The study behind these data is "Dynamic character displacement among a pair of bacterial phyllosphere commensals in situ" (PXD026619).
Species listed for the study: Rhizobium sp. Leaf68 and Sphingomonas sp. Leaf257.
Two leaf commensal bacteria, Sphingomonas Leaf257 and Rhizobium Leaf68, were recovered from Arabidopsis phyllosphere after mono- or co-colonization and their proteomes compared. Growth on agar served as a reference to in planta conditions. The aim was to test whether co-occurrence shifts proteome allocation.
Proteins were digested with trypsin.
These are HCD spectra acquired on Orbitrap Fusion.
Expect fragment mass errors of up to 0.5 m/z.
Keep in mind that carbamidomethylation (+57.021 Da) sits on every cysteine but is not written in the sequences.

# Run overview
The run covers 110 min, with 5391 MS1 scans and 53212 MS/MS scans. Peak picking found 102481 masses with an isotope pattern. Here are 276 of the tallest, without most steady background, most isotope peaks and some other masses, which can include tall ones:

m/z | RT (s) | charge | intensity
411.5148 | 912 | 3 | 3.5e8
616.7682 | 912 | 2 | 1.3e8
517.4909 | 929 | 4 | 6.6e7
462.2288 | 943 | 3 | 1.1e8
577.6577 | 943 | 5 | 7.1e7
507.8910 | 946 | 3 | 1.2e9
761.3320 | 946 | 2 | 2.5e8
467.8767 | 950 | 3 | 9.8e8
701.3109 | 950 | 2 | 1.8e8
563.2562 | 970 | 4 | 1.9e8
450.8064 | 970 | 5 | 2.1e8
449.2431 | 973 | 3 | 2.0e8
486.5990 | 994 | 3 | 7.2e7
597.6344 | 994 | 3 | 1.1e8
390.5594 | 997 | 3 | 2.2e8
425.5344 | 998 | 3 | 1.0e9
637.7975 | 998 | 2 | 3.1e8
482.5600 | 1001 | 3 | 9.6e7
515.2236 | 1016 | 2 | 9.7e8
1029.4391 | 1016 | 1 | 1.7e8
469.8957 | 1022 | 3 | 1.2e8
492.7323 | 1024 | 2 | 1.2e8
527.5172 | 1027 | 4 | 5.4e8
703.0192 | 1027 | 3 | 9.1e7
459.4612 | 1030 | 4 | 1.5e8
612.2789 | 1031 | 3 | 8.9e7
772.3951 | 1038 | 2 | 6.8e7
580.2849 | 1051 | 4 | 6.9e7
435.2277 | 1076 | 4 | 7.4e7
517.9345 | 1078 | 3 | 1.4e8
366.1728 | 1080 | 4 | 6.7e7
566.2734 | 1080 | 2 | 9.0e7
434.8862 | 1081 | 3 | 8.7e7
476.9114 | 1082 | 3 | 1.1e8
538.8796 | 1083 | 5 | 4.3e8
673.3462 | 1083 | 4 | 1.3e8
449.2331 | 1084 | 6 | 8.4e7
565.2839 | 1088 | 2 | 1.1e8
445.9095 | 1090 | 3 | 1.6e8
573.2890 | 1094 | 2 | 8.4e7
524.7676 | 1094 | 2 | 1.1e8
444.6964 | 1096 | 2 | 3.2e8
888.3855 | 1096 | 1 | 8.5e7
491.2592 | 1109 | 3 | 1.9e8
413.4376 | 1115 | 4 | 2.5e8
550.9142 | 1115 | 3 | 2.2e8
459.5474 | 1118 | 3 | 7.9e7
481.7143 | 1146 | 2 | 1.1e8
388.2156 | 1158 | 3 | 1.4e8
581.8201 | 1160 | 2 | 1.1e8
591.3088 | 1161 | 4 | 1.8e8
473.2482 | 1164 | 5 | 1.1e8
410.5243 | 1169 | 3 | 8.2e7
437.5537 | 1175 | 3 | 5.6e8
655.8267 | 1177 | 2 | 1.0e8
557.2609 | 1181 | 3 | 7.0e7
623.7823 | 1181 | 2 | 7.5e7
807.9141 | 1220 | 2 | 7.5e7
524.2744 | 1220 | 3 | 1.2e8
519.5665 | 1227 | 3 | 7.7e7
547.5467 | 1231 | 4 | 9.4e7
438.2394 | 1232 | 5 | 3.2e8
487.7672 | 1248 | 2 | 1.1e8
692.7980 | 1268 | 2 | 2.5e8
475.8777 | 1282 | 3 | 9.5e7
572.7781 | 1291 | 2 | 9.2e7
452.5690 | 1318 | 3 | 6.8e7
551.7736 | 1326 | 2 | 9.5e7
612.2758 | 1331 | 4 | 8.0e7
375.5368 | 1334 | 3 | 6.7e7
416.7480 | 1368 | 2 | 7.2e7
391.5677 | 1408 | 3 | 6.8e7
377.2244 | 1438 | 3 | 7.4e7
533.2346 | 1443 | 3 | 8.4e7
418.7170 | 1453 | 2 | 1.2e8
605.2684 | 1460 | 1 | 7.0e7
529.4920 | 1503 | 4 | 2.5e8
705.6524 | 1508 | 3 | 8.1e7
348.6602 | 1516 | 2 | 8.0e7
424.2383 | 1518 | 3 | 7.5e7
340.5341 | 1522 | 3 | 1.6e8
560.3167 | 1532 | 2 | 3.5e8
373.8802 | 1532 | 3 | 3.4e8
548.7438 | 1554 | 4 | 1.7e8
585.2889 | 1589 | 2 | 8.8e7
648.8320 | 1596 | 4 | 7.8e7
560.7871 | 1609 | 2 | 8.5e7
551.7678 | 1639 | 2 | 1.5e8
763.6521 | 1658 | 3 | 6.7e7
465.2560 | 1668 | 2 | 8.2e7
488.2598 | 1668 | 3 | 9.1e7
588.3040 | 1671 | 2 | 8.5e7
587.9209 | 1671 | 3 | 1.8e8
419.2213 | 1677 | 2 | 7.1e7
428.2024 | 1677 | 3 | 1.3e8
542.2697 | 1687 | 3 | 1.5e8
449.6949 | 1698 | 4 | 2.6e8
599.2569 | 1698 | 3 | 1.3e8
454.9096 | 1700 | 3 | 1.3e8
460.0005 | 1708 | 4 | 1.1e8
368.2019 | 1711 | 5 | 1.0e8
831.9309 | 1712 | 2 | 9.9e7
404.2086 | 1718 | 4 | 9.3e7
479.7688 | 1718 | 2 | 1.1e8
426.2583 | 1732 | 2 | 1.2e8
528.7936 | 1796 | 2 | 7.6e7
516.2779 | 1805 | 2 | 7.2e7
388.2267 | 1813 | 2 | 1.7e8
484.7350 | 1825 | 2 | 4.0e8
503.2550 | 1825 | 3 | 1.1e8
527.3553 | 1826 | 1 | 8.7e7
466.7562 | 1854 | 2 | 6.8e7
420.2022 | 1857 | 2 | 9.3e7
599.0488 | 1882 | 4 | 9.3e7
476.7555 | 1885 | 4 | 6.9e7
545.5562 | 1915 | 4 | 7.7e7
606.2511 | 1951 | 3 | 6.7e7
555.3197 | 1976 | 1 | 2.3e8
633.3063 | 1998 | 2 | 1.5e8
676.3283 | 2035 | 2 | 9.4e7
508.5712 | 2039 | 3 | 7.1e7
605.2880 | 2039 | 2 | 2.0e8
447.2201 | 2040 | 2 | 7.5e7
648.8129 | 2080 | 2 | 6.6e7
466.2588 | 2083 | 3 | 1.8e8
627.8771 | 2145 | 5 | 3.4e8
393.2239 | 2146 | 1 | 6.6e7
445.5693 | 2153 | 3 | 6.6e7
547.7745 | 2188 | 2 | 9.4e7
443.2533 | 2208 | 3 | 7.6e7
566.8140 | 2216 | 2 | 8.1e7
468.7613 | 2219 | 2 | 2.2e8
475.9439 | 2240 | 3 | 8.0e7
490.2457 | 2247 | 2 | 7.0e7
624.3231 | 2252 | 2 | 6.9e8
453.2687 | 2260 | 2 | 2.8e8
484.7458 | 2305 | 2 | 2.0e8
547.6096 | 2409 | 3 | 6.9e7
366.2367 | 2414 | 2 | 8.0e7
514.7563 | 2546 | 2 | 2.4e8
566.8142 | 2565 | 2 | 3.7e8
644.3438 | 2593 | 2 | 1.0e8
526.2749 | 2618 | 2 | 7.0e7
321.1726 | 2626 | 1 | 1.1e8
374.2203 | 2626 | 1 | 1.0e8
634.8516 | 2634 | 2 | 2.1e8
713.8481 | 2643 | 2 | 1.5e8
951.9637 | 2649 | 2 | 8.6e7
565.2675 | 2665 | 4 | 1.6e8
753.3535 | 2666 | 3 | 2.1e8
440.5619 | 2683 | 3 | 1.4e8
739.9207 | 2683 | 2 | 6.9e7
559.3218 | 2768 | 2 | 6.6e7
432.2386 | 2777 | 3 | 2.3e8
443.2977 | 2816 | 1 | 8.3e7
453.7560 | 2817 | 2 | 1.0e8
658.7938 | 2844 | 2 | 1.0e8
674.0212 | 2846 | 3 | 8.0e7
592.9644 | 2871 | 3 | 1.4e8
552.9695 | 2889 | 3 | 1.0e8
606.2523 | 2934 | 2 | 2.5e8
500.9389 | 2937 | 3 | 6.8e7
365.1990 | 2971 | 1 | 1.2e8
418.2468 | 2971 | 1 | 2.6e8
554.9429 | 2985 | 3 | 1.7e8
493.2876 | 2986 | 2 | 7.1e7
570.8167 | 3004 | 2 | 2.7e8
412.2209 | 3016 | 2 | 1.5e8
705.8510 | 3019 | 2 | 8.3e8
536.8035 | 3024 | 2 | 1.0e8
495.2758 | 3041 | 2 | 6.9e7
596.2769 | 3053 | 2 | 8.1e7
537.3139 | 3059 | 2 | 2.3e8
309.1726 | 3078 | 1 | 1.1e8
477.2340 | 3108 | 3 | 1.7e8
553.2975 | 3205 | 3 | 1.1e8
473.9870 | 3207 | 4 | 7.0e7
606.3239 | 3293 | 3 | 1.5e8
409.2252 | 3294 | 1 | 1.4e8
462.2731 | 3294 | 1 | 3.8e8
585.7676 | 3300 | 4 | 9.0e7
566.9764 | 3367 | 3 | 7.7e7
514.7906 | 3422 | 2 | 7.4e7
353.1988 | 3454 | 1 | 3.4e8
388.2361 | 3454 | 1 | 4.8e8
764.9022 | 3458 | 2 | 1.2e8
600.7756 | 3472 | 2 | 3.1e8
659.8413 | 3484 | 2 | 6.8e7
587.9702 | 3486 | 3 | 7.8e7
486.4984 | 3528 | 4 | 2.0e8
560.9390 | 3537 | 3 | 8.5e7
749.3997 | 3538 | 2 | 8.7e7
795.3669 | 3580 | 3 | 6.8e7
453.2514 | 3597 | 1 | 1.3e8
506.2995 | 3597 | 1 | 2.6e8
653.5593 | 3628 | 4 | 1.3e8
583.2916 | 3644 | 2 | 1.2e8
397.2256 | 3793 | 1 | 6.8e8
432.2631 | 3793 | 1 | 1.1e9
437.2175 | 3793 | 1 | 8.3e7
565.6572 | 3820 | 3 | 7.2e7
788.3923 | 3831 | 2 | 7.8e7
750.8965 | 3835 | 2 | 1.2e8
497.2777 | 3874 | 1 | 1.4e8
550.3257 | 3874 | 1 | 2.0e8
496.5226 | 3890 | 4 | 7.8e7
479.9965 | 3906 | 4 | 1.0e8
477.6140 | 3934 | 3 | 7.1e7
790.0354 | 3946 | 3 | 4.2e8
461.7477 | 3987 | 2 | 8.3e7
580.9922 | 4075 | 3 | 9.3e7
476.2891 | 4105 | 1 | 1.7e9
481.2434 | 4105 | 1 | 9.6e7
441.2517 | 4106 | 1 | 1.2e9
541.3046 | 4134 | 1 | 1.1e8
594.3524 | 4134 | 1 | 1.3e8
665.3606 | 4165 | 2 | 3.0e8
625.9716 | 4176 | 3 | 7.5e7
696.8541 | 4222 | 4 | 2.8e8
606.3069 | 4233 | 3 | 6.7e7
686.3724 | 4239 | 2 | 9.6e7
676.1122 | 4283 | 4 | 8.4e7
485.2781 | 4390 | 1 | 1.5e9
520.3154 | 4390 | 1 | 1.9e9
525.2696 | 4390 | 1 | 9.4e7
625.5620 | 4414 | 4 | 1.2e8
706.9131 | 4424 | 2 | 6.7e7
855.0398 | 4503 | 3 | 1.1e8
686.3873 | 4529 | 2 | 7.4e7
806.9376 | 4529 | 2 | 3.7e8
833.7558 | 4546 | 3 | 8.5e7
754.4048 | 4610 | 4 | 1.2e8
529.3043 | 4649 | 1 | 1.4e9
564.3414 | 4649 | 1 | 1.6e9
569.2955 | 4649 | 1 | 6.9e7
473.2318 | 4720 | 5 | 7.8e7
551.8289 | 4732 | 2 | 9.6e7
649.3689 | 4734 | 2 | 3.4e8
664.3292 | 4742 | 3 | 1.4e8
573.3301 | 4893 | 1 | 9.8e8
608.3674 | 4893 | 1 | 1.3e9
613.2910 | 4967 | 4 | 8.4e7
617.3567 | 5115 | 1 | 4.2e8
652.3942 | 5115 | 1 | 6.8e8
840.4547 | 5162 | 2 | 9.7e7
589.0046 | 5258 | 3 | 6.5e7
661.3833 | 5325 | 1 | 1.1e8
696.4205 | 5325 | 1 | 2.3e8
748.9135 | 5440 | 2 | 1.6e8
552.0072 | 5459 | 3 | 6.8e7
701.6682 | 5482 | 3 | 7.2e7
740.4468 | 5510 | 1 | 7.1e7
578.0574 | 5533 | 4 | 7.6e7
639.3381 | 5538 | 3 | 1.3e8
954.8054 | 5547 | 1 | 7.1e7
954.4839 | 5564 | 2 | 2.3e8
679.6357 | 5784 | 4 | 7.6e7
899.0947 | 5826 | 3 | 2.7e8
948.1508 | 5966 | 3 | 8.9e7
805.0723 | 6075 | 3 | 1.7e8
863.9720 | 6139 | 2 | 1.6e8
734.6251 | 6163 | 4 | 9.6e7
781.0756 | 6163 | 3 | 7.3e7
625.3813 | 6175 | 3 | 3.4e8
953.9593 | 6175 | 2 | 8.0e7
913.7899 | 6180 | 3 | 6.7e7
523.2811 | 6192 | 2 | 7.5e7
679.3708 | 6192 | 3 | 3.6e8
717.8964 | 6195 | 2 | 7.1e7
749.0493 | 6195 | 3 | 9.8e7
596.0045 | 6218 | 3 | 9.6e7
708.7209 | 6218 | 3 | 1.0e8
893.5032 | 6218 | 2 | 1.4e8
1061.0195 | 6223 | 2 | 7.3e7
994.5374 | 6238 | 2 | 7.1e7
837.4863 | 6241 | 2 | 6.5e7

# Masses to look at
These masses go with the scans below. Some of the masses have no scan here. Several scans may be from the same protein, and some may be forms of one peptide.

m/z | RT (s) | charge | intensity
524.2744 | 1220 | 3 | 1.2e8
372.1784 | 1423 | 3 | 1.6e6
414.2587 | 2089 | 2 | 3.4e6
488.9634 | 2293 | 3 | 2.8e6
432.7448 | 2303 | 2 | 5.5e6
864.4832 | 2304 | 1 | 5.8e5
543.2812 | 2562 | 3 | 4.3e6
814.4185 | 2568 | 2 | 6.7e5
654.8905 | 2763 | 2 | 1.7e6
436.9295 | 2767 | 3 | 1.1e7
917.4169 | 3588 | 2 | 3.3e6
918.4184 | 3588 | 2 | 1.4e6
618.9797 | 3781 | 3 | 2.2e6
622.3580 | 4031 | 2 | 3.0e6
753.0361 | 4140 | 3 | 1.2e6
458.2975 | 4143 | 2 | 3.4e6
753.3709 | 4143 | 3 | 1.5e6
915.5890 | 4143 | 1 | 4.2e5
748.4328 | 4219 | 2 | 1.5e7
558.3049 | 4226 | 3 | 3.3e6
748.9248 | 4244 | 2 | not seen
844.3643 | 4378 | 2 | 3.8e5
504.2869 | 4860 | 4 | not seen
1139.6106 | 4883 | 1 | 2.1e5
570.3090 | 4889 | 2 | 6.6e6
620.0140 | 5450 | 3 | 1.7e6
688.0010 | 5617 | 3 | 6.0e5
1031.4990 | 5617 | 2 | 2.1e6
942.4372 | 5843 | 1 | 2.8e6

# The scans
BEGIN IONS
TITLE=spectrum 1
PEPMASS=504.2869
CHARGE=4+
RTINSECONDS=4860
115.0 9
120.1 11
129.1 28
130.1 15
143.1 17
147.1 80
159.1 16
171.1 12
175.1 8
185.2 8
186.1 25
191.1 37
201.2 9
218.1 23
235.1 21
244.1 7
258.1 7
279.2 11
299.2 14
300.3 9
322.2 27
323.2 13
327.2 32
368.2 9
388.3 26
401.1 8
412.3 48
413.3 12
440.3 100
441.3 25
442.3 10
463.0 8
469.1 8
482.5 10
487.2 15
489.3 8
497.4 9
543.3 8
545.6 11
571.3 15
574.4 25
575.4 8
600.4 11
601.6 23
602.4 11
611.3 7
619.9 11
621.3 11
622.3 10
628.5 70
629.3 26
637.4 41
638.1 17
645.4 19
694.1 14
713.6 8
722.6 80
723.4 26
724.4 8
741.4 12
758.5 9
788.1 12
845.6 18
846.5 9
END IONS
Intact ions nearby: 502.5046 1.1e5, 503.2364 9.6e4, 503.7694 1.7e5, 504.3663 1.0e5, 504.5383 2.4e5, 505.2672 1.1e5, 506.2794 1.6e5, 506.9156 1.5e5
Best hit: RGLIMGLANDKSLAWGIAK (almost certain, 99%)
Annotated peaks: b4 (440.3) | y1 (147.1) | y14++ (722.6) | b6 (628.5) | a4 (412.3) | y12++ (637.4) | b3 (327.2) | a1 or y1-H2O (129.1) | b6 M+1 (629.3) | y4 (388.3) | y5 (574.4) | b4 M+1 (441.3) | y2 (218.1) | y6 (645.4) | y8 (845.6) | immonium W (159.1) | b5 (571.3) | y9++ (487.2) | a3 (299.2) | y13++ (694.1) | b7 (741.4) | y15++ (788.1) | y2-NH3 (201.2) | y7 (758.5) | y8 M+1 (846.5) | y5 M+1 (575.4) | y13+++ (463.0) | b6-NH3 (611.3)

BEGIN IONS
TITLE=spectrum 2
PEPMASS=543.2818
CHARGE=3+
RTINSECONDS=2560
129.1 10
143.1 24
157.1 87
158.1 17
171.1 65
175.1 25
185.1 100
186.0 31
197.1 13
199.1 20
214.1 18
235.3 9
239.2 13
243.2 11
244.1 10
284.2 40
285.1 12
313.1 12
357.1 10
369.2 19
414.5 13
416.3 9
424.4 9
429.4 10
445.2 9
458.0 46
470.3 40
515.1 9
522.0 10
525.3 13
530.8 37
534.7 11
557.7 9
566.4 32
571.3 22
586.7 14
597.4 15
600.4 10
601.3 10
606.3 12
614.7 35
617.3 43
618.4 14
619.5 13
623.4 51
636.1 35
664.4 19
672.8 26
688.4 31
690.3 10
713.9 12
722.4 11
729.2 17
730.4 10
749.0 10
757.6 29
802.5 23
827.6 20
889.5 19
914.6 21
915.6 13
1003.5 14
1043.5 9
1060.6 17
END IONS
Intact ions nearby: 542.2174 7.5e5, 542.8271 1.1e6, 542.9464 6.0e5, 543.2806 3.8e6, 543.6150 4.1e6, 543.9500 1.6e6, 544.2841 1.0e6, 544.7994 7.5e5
Best hit: ALVVNAGNSNAFTGHR (almost certain, 99%)
Annotated peaks: b2 (185.1) | a2 or y1-H2O (157.1) | y12++ (623.4) | y5 (617.3) | y4 (470.3) | b3 (284.2) | y10++ (530.8) | y11++ (566.4) | y6 (688.4) | y13++ (672.8) | y1 (175.1) | y7 (802.5) | y8 (889.5) | y3 (369.2) | y10 (1060.6) | a7 (597.4) | y5 M+1 (618.4) | y9 (1003.5) | y14++ or b8-NH3 (722.4) | y8++ (445.2) | y10-NH3 (1043.5)

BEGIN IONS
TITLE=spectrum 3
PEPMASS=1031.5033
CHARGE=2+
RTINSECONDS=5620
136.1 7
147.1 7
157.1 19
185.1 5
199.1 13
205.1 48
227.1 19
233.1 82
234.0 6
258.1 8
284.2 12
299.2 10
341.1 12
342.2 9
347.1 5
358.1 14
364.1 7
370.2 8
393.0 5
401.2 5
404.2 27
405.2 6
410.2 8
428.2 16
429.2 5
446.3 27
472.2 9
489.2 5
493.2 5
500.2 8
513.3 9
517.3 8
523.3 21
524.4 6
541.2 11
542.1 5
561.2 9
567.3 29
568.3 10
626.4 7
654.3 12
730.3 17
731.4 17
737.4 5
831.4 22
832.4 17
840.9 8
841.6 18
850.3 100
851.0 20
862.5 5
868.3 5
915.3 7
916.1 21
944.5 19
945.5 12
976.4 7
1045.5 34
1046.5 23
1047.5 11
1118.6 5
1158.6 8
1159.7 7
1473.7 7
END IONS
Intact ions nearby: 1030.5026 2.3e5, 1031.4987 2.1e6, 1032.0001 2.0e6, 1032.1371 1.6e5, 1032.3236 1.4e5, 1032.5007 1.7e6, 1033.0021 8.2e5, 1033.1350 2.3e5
Best hit: TMMPEGGSILTLTYYGAEK (highly likely, 90%)
Annotated peaks: y16++ (850.3) | b2 (233.1) | a2 (205.1) | y9 (1045.5) | y5 (567.3) | y4 (404.2) | y9 M+1 (1046.5) | y7 (831.4) | y9++ (523.3) | y8 (944.5) | y6 (730.3) | y8 M+1 (945.5) | y5 M+1 (568.3) | y2-H2O (258.1) | y10 (1158.6) | y10 M+1 (1159.7) | y1 (147.1) | b3 (364.1) | y17++ (915.3) | immonium Y (136.1) | y4 M+1 (405.2) | b11 (1118.6)

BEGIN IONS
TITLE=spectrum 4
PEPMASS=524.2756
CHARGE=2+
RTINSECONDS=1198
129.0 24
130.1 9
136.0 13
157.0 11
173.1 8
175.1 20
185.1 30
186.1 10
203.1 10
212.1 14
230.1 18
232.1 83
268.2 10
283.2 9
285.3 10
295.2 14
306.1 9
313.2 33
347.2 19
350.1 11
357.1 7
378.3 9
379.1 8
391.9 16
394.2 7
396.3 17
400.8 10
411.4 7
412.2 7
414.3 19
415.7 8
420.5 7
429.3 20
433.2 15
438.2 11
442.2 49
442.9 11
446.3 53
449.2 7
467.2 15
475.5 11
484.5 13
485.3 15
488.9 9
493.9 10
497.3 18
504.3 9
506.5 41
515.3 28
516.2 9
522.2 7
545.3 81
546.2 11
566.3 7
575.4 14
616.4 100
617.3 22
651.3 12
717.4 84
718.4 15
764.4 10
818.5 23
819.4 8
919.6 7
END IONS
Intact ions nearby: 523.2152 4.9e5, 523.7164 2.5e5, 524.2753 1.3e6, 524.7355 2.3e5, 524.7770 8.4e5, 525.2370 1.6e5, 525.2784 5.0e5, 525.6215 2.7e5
Best hit: GATTTAVVDGR (almost certain, 99%)
Annotated peaks: y6 (616.4) | y7 (717.4) | y2 (232.1) | y5 (545.3) | y4 (446.3) | b4-H2O (313.2) | prec-H2O++ (515.3) | b2 (129.0) | y8 (818.5) | y6 M+1 (617.3) | y1 (175.1) | y4-NH3 (429.3) | b5-H2O (414.3) | y3 (347.2) | b3 (230.1) | y7 M+1 (718.4) | b6-H2O (485.3) | b3-H2O (212.1) | y5 M+1 (546.2) | y8 M+1 (819.4) | y9 (919.6)

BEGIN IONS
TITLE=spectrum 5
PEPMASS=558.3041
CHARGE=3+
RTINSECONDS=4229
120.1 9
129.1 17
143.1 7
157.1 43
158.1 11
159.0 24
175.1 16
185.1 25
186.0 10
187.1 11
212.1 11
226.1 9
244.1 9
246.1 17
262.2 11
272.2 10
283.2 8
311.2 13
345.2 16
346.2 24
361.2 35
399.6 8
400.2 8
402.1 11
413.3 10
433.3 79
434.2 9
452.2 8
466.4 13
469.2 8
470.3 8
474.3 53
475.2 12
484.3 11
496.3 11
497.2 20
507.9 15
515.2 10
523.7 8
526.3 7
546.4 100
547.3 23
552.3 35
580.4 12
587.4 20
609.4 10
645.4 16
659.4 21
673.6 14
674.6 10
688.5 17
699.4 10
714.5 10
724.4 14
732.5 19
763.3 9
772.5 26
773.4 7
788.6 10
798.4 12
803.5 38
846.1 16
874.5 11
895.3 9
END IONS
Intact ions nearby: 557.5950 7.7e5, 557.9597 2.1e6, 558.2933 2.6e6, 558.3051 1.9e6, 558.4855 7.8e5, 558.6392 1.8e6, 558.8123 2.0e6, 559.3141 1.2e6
Best hit: unidentified

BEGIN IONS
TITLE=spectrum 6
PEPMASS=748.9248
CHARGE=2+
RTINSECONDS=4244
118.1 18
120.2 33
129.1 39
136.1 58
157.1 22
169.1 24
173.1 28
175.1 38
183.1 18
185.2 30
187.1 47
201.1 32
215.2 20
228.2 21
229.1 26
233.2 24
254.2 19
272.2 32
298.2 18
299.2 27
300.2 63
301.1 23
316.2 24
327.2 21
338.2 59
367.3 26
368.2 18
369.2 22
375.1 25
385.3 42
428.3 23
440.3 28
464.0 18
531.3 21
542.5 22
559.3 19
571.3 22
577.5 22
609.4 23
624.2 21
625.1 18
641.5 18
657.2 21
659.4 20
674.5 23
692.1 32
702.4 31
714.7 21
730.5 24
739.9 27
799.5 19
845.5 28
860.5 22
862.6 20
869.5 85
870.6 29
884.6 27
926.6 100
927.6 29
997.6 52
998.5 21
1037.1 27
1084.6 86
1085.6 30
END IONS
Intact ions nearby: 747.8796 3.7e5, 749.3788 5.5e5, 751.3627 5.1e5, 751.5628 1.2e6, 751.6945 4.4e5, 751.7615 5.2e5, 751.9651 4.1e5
Best hit: IN(deam)AISAGPIQTLAAR (highly likely, 95%)
Annotated peaks: y9 (926.6) | y11 (1084.6) | y8 (869.5) | b3 (300.2) | y10 (997.6) | a4 (385.3) | y1 (175.1) | a2 (201.1) | a3 (272.2) | y11 M+1 (1085.6) | y9 M+1 (927.6) | y8 M+1 (870.6) | prec-H2O++ (739.9) | y3-H2O (299.2) | b2 (229.1) | y1-H2O (157.1) | b6 (571.3) | y5 (531.3) | y2-H2O (228.2) | y10 M+1 (998.5) | y6 (659.4) | y9++ (464.0)

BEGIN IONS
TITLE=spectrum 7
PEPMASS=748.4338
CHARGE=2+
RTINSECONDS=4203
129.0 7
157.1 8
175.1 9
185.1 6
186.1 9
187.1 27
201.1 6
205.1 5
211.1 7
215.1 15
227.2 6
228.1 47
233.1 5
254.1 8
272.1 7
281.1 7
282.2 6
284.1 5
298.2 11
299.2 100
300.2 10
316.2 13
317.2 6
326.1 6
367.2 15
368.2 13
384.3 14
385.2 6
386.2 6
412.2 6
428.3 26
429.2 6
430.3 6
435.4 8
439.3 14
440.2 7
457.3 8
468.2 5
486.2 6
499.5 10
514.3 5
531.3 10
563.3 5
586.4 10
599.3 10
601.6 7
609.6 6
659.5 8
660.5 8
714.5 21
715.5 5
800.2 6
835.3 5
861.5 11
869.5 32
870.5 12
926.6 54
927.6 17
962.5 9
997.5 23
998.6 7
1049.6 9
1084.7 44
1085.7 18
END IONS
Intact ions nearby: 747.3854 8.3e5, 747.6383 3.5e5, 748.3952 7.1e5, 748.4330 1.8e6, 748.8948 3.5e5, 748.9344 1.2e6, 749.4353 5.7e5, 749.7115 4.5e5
Relative to scan 6, the neutral mass is about 0.98 Da lighter. The peaks in common include that scan's y1, y5, y6, y8, y9, y10 and y11.
Best hit: INAISAGPIQTLAAR (almost certain, 99%)
Annotated peaks: b3 (299.2) | y9 (926.6) | b2 (228.1) | y11 (1084.7) | y8 (869.5) | y10 (997.5) | y11 M+1 (1085.7) | y9 M+1 (927.6) | a4 (384.3) | y8 M+1 (870.5) | y10++ or b5 (499.5) | y12++ or a7 (599.3) | y5 (531.3) | b11-NH3 (1049.6) | y1 (175.1) | y6 (659.5) | y1-H2O (157.1) | y8++ (435.4) | b2-NH3 (211.1) | y10 M+1 (998.6) | b3-H2O (281.1) | y4 (430.3) | y3 (317.2) | y5-NH3 (514.3)

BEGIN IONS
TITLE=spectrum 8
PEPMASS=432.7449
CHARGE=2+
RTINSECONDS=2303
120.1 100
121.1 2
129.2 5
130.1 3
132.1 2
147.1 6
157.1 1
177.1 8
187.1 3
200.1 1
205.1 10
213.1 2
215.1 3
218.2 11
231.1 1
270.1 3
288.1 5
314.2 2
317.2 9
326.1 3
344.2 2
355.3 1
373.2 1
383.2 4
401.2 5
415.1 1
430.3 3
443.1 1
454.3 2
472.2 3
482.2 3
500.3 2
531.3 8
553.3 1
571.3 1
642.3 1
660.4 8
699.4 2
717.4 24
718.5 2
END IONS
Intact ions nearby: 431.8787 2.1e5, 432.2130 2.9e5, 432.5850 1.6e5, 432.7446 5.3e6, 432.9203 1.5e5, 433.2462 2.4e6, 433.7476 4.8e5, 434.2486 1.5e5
Best hit: FGETLVAK (almost certain, 99%)
Annotated peaks: y7 (717.4) | y2 (218.2) | b2 (205.1) | y3 (317.2) | a2 (177.1) | y5 (531.3) | y6 (660.4) | y1 (147.1) | y1-H2O (129.2) | y4 (430.3) | b2-H2O (187.1) | y7-H2O (699.4)

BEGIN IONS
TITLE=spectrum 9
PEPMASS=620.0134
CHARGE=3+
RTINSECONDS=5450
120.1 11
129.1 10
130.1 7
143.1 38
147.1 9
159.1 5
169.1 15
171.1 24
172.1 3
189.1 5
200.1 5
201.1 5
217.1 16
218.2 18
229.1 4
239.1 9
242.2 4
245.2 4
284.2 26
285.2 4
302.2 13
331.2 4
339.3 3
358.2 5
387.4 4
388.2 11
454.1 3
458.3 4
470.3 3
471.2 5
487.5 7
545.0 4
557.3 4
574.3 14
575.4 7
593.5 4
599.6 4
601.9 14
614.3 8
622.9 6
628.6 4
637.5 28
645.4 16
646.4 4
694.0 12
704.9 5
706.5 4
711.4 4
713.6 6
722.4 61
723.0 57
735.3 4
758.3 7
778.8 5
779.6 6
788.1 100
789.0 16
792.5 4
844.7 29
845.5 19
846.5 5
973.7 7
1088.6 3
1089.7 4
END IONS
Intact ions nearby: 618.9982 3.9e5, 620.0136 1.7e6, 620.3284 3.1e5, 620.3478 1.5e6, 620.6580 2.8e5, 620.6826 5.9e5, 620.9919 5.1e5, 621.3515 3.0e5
Relative to scan 1, this peptide measures about 156.10 Da lighter. Recurring here: that scan's y5, y6, y8, y9++, y12++, y13++, y14++ and y15++. Shifted by that mass: scan 1's b3 to 171.1 (b2 here), b4 to 284.2 (b3 here).
Best hit: GLIMGLANDKSLAWGIAK (almost certain, 99%)
Annotated peaks: y15++ (788.1) | y14++ (722.4) | a2 (143.1) | y16++ (844.7) | y12++ (637.5) | b3 (284.2) | b2 (171.1) | y8 (845.5) | y2 (218.2) | y6 (645.4) | y11++ (601.9) | y5 (574.3) | y13++ (694.0) | y4 (388.2) | y1-H2O (129.1) | y1 (147.1) | y9 (973.7) | y9++ (487.5) | y5 M+1 (575.4) | immonium W (159.1) | y2-NH3 (201.1) | y8 M+1 (846.5) | y2-H2O (200.1) | y3 (331.2) | y10++ (545.0) | y6 M+1 (646.4) | y10 (1088.6)

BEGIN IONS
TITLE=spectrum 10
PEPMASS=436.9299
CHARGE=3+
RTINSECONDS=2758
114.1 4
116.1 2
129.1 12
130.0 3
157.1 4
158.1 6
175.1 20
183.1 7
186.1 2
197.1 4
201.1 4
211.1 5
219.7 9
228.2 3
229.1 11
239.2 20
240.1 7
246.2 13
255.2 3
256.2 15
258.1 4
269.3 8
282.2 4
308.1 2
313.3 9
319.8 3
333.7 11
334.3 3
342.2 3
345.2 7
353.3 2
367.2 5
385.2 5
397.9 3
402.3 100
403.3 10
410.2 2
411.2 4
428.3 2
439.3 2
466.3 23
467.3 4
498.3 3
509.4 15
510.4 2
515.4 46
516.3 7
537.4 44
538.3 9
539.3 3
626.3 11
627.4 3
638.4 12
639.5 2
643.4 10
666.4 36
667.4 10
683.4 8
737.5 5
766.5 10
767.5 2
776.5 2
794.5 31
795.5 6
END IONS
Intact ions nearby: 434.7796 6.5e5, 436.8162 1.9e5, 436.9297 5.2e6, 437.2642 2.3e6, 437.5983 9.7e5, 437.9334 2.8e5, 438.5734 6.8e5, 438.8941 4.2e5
Best hit: VRPLAEQLGVAR (almost certain, 99%)
Annotated peaks: y4 (402.3) | y5 (515.4) | b5 (537.4) | b6 (666.4) | b7 (794.5) | b4 (466.3) | b2-NH3 (239.2) | y1 (175.1) | a5 (509.4) | b2 (256.2) | y2 (246.2) | y2-NH3 (229.1) | b6++ (333.7) | y4 M+1 (403.3) | y6 (643.4) | b6 M+1 (667.4) | b5 M+1 (538.3) | b5++ (269.3) | y3 (345.2) | y5 M+1 (516.3) | b7 M+1 (795.5) | y1-NH3 (158.1) | y4-NH3 (385.2) | b4 M+1 (467.3) | y5-NH3 (498.3) | b3 (353.3) | b7-H2O (776.5)

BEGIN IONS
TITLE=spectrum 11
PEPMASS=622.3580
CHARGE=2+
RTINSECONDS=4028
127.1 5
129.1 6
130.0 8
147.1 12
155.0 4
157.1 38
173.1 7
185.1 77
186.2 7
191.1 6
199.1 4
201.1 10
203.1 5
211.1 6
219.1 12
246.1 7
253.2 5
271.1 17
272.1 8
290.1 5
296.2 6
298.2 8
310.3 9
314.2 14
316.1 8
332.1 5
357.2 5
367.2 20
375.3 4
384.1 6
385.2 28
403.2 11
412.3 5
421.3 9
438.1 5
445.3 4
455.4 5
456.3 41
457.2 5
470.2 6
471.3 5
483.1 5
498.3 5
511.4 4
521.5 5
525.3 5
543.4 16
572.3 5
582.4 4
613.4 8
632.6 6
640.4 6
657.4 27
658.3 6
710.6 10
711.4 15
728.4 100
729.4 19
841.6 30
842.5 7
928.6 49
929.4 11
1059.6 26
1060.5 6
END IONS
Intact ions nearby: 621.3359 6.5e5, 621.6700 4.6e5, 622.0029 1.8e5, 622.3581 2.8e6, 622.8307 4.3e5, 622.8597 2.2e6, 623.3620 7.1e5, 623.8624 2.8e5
Best hit: IAMSIANSPLVK (almost certain, 99%)
Annotated peaks: y7 (728.4) | b2 (185.1) | y9 (928.6) | y4 (456.3) | a2 (157.1) | y8 (841.6) | b4-H2O (385.2) | y6 (657.4) | y10 (1059.6) | y7 M+1 (729.4) | y5 (543.4) | y7-NH3 (711.4) | y1 (147.1) | b4 (403.2) | y9 M+1 (929.4) | y8++ (421.3) | b3 (316.1) | prec-H2O++ (613.4) | y1-NH3 (130.0) | b3-H2O (298.2) | y8 M+1 (842.5) | y2 (246.1) | y1-H2O (129.1) | y10 M+1 (1060.5) | y6-NH3 (640.4) | y6 M+1 (658.3) | y4 M+1 (457.2) | b5-H2O (498.3) | y5-H2O (525.3) | a4 (375.3)

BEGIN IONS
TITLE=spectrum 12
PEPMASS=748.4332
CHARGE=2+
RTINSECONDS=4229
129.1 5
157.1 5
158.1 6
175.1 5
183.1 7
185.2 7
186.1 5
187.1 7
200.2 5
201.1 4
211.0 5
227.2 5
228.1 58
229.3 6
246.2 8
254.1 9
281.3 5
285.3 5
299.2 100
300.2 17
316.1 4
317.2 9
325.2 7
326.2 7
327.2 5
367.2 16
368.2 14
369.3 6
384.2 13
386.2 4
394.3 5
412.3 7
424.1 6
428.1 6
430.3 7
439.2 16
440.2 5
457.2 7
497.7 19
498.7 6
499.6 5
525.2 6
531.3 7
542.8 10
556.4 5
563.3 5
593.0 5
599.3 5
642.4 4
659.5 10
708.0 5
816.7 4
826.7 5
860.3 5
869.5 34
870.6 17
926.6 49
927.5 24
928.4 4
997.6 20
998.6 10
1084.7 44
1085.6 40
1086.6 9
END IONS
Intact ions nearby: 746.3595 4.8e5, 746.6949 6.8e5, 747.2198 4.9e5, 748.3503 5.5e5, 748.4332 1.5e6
Same precursor as scan 7 and at about the same time. Recurring here: scan 7's y3, y4, y5, y6, y8, y9, y10 and y11.
Best hit: INAISAGPIQTLAAR (almost certain, 99%)
Annotated peaks: b3 (299.2) | b2 (228.1) | y9 (926.6) | y11 (1084.7) | y8 (869.5) | y9 M+1 (927.5) | y10 (997.6) | y8 M+1 (870.6) | a4 (384.2) | y10 M+1 (998.6) | y6 (659.5) | y11++ (542.8) | y3 (317.2) | y2 (246.2) | y5 (531.3) | y4 (430.3) | y1-NH3 (158.1) | b2-NH3 (211.0) | y1 (175.1) | b3-H2O (281.3) | b4-H2O (394.3) | y1-H2O (157.1) | a2 (200.2) | y6-NH3 (642.4)

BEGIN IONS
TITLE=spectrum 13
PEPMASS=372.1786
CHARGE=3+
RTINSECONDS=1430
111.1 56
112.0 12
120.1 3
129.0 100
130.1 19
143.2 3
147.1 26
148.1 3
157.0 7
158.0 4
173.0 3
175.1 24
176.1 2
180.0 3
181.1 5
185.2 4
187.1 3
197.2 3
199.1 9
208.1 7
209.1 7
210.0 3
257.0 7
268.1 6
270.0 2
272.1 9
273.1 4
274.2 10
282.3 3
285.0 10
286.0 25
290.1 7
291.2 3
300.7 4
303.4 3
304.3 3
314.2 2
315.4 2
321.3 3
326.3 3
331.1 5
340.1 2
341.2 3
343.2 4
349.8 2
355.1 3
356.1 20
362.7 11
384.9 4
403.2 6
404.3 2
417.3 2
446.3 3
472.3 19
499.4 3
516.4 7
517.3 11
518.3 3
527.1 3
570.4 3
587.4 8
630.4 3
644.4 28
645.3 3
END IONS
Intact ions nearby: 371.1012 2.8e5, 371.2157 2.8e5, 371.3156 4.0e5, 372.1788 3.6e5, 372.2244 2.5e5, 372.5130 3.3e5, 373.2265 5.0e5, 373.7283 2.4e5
Best hit: no confident match

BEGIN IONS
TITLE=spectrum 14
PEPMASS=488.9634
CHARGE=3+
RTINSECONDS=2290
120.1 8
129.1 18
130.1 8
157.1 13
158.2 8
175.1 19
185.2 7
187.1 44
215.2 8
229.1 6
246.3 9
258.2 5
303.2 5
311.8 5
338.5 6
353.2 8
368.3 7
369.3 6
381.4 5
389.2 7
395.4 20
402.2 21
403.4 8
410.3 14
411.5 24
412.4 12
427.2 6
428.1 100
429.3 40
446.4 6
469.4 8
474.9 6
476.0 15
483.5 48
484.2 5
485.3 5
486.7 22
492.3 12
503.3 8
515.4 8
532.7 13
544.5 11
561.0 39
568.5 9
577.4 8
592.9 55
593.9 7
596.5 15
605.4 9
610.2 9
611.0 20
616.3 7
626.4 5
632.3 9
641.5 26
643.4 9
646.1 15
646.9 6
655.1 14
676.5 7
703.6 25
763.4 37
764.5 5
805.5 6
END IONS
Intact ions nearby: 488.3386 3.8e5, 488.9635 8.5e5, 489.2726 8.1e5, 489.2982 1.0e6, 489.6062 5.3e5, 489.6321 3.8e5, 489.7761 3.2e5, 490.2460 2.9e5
Against scan 10, this peptide measures about 156.10 Da heavier. Shared peaks include that scan's y1, y4, y5 and y6.
Best hit: RVRPLAEQLGVAR (almost certain, 99%)
Annotated peaks: b10++ (561.0) | y4 (402.2) | y1 (175.1) | y11-H2O++ (596.5) | b8++ (476.0) | b12++ or y12-H2O++ (646.1) | y12++ (655.1) | b9++ (532.7) | y1-H2O (157.1) | b4-NH3 (492.3) | y11++ or b5-NH3 (605.4) | y6 (643.4) | y4 M+1 (403.4) | y5 (515.4) | y2-NH3 (229.1)

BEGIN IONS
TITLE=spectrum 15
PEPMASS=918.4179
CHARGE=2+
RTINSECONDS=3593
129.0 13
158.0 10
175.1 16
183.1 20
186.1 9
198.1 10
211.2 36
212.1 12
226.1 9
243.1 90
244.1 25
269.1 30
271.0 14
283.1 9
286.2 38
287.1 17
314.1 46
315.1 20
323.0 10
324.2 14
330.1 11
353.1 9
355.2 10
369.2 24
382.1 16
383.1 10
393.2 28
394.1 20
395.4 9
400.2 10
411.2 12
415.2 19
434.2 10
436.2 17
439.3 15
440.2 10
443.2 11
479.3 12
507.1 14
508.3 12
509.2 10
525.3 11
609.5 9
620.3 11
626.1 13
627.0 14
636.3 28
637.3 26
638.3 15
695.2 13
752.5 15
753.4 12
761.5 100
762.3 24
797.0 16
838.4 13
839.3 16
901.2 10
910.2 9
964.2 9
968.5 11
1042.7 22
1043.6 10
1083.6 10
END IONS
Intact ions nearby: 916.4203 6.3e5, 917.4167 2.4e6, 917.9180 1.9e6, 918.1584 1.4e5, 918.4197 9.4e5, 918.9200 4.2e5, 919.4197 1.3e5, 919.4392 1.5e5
Best hit: AGNAPLIDDESDGADAFR as its M+2 isotope (highly likely, 95%)
Annotated peaks: b3 (243.1) | b4 (314.1) | a4 (286.2) | y3 or b5-H2O (393.2) | y6 (636.3) | y1 (175.1) | b2 (129.0) | y8 (838.4) | b5 (411.2) | b7-NH3 (620.3) | b11 (1083.6) | b3-NH3 (226.1) | a7 (609.5)

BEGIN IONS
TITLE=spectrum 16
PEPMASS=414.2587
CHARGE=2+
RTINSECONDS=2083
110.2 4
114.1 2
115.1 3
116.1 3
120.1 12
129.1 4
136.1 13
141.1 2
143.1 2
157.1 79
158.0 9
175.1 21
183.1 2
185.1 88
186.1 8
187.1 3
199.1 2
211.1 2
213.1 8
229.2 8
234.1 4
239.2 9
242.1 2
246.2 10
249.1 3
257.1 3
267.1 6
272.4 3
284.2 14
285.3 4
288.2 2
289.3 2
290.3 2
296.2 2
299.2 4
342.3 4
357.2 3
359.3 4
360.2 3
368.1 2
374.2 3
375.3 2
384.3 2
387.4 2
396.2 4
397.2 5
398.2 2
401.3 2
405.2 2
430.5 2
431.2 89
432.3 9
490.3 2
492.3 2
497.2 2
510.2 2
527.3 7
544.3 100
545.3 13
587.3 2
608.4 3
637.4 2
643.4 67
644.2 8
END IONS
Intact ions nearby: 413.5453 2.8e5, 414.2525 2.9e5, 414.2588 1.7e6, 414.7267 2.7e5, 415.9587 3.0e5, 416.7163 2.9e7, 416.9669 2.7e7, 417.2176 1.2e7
Best hit: ALVLGQAR (almost certain, 99%)
Annotated peaks: y5 (544.3) | y4 (431.2) | b2 (185.1) | a2 or y1-H2O (157.1) | y6 (643.4) | y1 (175.1) | b3 (284.2) | y5 M+1 (545.3) | y2 (246.2) | y4 M+1 (432.3) | y6 M+1 (644.2) | y2-NH3 (229.2) | y5-NH3 (527.3) | b4 (397.2) | y3-NH3 (357.2) | y3 (374.2)

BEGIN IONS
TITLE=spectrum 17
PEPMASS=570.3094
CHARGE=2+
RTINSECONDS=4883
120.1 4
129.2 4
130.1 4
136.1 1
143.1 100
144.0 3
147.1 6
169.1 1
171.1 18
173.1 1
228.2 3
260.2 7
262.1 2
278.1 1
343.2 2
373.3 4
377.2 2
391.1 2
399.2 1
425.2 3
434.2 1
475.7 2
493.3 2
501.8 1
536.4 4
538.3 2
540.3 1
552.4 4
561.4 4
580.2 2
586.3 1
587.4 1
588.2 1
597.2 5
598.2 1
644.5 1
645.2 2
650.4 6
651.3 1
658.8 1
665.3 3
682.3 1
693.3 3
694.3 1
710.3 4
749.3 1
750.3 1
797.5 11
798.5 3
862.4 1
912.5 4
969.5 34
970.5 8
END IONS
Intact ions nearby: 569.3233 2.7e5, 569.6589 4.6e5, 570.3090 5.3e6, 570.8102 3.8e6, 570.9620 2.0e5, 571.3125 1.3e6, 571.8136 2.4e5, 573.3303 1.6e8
Best hit: GIGDFNYILK (almost certain, 99%)
Annotated peaks: a2 (143.1) | y8 (969.5) | b2 (171.1) | y6 (797.5) | y8 M+1 (970.5) | y2 (260.2) | y1 (147.1) | y5 (650.4) | y3 (373.3) | prec-H2O++ (561.4) | y4 (536.4) | y1-NH3 (130.1) | y7 (912.5) | y1-H2O (129.2) | immonium F (120.1) | b3 (228.2) | y6 M+1 (798.5) | y5 M+1 (651.3)

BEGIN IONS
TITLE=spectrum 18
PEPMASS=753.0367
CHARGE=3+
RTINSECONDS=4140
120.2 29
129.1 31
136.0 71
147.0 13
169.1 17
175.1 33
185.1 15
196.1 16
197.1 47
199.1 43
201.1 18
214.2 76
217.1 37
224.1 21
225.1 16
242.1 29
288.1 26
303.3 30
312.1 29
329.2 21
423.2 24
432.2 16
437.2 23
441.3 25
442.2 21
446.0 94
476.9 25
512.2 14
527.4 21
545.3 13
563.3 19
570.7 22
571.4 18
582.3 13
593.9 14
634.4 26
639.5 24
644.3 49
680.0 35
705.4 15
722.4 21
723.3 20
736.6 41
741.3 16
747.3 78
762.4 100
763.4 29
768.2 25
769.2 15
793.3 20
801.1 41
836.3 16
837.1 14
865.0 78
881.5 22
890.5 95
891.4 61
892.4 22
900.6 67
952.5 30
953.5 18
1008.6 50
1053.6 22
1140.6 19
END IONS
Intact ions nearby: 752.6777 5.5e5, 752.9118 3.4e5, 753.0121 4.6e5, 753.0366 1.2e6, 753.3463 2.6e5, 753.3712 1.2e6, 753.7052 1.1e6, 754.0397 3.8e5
Best hit: QLSEAGAELAFSYQGAAMEKR (almost certain, 99%)
Annotated peaks: y7 (762.4) | y8 (890.5) | y8++ (446.0) | prec-H2O+++ (747.3) | y16++ (865.0) | a2 (214.2) | immonium Y (136.0) | y17++ (900.6) | y8 M+1 (891.4) | y19++ (1008.6) | y11++ (644.3) | y13++ (736.6) | y14++ (801.1) | y12++ (680.0) | y1 (175.1) | y2 (303.3) | b10-H2O (952.5) | b2 (242.1) | b3-NH3 (312.1) | y7 M+1 (763.4) | immonium F (120.2) | y5 (634.4) | b10-H2O++ (476.9) | b4-NH3 (441.3) | b9-H2O (881.5) | y10++ (570.7) | y9 (1053.6) | b2-H2O (224.1) | b3 (329.2) | y9++ (527.4) | y10 (1140.6) | y4 (563.3) | b10-H2O M+1 (953.5) | y3 (432.2) | y15++ (836.3) | y6 (705.4) | b5-NH3 (512.2) | b12-H2O++ (593.9) | y4-H2O (545.3)

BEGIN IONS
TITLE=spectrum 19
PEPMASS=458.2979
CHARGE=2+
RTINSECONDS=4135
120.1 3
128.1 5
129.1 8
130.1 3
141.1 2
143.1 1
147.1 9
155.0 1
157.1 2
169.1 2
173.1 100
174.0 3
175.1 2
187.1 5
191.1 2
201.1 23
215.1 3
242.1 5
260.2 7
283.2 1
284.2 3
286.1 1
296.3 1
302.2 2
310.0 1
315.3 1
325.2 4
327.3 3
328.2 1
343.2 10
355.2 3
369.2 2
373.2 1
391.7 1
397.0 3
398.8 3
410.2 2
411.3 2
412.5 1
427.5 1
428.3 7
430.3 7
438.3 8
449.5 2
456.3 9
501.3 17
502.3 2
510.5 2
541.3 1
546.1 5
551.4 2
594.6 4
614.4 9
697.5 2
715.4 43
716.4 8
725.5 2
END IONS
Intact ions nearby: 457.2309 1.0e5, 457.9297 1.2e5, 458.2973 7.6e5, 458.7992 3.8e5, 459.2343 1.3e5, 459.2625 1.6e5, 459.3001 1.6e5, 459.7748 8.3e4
Best hit: TVTLAGIIK (almost certain, 99%)
Annotated peaks: a2 (173.1) | y7 (715.4) | b2 (201.1) | y5 (501.3) | y6 (614.4) | y1 (147.1) | y1-H2O (129.1) | y7 M+1 (716.4) | y2 (260.2) | y4 (430.3) | b3-H2O (284.2) | y3-H2O (355.2) | y5 M+1 (502.3) | b3 (302.2)

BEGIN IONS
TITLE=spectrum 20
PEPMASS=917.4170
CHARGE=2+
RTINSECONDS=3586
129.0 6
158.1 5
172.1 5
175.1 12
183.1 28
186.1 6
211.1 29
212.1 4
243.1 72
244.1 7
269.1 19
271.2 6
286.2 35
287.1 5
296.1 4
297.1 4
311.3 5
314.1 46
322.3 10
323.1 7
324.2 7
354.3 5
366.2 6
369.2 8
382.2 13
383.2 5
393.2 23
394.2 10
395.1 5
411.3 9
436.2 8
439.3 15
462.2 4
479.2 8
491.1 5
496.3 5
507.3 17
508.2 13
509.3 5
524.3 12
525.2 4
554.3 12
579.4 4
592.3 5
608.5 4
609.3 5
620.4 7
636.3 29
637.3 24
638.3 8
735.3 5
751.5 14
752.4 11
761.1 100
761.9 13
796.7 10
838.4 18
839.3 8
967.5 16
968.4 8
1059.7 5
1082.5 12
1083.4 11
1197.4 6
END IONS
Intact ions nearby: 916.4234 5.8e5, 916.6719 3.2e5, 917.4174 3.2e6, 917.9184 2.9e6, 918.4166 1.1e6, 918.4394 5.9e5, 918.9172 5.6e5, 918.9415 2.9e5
Best hit: AGNAPLIDDESDGADAFR (almost certain, 99%)
Annotated peaks: y14++ (761.1) | b3 (243.1) | b4 (314.1) | a4 (286.2) | y6 (636.3) | y3 or b5-H2O (393.2) | y8 (838.4) | b6-NH3 (507.3) | y9 (967.5) | y7 (751.5) | y4 (508.2) | y1 (175.1) | y10 (1082.5) | b6 (524.3) | b8 (752.4) | y2 (322.3) | y15++ (796.7) | b5 (411.3) | y9 M+1 (968.4) | y8 M+1 (839.3) | b7-NH3 (620.4) | y11 (1197.4) | b2 (129.0) | a7 (609.3) | y1-NH3 (158.1) | y4 M+1 (509.3) | b8-NH3 (735.3) | a6 (496.3) | b4-H2O (296.1) | b6 M+1 (525.2) | y5 (579.4)

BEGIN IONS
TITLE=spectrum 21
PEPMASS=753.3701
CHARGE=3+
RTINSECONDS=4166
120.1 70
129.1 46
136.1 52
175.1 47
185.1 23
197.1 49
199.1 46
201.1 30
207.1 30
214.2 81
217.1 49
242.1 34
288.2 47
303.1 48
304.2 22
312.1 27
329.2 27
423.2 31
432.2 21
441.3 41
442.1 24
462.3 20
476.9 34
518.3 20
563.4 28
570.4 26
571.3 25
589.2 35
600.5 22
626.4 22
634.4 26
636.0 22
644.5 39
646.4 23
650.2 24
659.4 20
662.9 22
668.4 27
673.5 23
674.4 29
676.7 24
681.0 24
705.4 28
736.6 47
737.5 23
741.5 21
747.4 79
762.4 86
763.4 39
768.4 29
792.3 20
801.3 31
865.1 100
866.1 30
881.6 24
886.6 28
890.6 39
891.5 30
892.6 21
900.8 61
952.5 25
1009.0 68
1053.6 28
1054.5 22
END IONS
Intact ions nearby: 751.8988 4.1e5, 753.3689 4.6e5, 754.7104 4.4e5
Best hit: QLSEAGAELAFSYQGAAMEKR as its M+1 isotope (almost certain, 98%)
Annotated peaks: y16++ (865.1) | y7 (762.4) | a2 (214.2) | prec-H2O+++ (747.4) | immonium F (120.1) | y17++ (900.8) | immonium Y (136.1) | y2 (303.1) | y1 (175.1) | y13++ (736.6) | y8 (890.6) | y11++ (644.5) | y7 M+1 (763.4) | b10-H2O++ (476.9) | b2 (242.1) | y14++ (801.3) | y4 (563.4) | y6 (705.4) | y9 (1053.6) | b3 (329.2) | b3-NH3 (312.1) | y5 (634.4) | b10-H2O (952.5) | y9 M+1 (1054.5) | y3 (432.2)

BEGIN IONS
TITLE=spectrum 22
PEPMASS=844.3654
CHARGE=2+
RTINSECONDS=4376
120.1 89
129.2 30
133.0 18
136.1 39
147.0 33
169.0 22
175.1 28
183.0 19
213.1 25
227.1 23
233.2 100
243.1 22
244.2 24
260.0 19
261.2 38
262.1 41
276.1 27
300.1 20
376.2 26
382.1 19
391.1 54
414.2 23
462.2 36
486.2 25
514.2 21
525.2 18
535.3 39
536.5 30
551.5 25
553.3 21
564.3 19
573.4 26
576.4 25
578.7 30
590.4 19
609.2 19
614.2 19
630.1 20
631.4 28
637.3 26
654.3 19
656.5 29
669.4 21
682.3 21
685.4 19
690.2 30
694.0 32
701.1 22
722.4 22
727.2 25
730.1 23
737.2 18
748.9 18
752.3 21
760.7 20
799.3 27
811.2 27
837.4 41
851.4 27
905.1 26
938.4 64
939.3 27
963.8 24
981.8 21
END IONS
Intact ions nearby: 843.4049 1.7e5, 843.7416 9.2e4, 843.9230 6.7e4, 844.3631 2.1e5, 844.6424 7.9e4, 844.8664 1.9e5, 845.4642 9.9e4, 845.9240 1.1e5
Best hit: LFDCDVSEMESLDK (highly likely, 95%)
Annotated peaks: a2 (233.2) | immonium F (120.1) | y8 (938.4) | y2 (262.1) | b7 (837.4) | b2 (261.2) | y4 (462.2) | y1 (147.0) | y1-H2O (129.2) | y7 (851.4) | y8 M+1 (939.3) | b3 (376.2) | y6 (722.4) | b2-H2O (243.1)

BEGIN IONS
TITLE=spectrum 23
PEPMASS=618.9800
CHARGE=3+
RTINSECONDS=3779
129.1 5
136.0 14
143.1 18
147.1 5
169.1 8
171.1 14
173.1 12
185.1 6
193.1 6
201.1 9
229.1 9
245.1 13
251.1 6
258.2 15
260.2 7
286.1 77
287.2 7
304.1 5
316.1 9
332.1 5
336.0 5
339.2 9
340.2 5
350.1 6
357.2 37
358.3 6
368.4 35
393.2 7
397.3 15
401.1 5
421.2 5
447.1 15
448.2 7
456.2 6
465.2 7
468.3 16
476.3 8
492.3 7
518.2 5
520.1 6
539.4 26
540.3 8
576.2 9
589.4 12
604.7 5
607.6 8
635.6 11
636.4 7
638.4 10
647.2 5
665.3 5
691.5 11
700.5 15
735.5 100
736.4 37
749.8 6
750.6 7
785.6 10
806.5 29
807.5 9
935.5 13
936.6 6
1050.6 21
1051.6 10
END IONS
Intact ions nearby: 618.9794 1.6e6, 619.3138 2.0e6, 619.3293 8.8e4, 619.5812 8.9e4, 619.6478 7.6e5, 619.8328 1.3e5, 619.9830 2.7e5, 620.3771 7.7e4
Best hit: DGLAVEGYDEAPVAAHLK (almost certain, 99%)
Annotated peaks: y7 (735.5) | b3 (286.1) | b4 (357.2) | y7 M+1 (736.4) | y7++ (368.4) | y8 (806.5) | y5 (539.4) | y10 (1050.6) | y4 (468.3) | y13++ (700.5) | y3 (397.3) | a3 (258.2) | immonium Y (136.0) | y9 (935.5) | b2 (173.1) | y12++ (635.6) | y13-H2O++ (691.5) | y10 M+1 (1051.6) | y6 (638.4) | y15++ (785.6) | y8 M+1 (807.5) | b4-H2O (339.2) | y5 M+1 (540.3) | y2 (260.2) | b5 (456.2) | b4 M+1 (358.3) | y9 M+1 (936.6) | y14++ (749.8) | y1 (147.1) | y1-H2O (129.1)

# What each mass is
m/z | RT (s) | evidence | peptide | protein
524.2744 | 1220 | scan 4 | GATTTAVVDGR | argJ
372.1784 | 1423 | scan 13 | unassigned | -
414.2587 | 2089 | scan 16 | ALVLGQAR | argJ
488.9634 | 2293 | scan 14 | RVRPLAEQLGVAR | fabI
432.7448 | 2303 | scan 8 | FGETLVAK | argJ
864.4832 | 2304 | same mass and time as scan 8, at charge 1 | FGETLVAK | argJ
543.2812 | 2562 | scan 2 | ALVVNAGNSNAFTGHR | argJ
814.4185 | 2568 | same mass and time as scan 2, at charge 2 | ALVVNAGNSNAFTGHR | argJ
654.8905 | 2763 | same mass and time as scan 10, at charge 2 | VRPLAEQLGVAR | fabI
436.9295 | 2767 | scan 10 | VRPLAEQLGVAR | fabI
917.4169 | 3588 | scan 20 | AGNAPLIDDESDGADAFR | a variant or close relative of argJ
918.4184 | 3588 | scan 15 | AGNAPLIDDESDGADAFR as its M+2 isotope | a variant or close relative of argJ
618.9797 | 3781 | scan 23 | DGLAVEGYDEAPVAAHLK | argJ
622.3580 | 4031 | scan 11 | IAMSIANSPLVK | argJ
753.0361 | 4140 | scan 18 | QLSEAGAELAFSYQGAAMEKR | fabI
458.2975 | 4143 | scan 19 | TVTLAGIIK | argJ
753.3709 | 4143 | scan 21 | QLSEAGAELAFSYQGAAMEKR as its M+1 isotope | fabI
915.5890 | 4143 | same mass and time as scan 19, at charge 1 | TVTLAGIIK | argJ
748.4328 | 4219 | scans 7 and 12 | INAISAGPIQTLAAR | fabI
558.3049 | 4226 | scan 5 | unassigned | -
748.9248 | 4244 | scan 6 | IN(deam)AISAGPIQTLAAR | fabI
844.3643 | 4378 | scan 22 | LFDCDVSEMESLDK | fabI
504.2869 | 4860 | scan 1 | RGLIMGLANDKSLAWGIAK | fabI
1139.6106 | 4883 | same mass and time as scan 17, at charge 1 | GIGDFNYILK | fabI
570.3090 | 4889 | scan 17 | GIGDFNYILK | fabI
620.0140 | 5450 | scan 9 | GLIMGLANDKSLAWGIAK | fabI
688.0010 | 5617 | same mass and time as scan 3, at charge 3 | TMMPEGGSILTLTYYGAEK | fabI
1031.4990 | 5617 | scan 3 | TMMPEGGSILTLTYYGAEK | fabI
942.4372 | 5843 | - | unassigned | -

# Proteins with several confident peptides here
- Scans 1, 3, 6, 7, 9, 10, 12, 14, 17, 18, 21 and 22: 9 peptides of Enoyl-[acyl-carrier-protein] reductase [NADH] (fabI, A0ABU5LVH6, Sphingomonas sanguinis). These scans cover residues 5-70, 129-147 and 180-204 of its 263 residues.
- Scans 2, 4, 8, 11, 15, 16, 19, 20 and 23: 8 peptides of Arginine biosynthesis bifunctional protein ArgJ (argJ, A0ABU5LNW0, Sphingomonas sanguinis) or of its close relatives.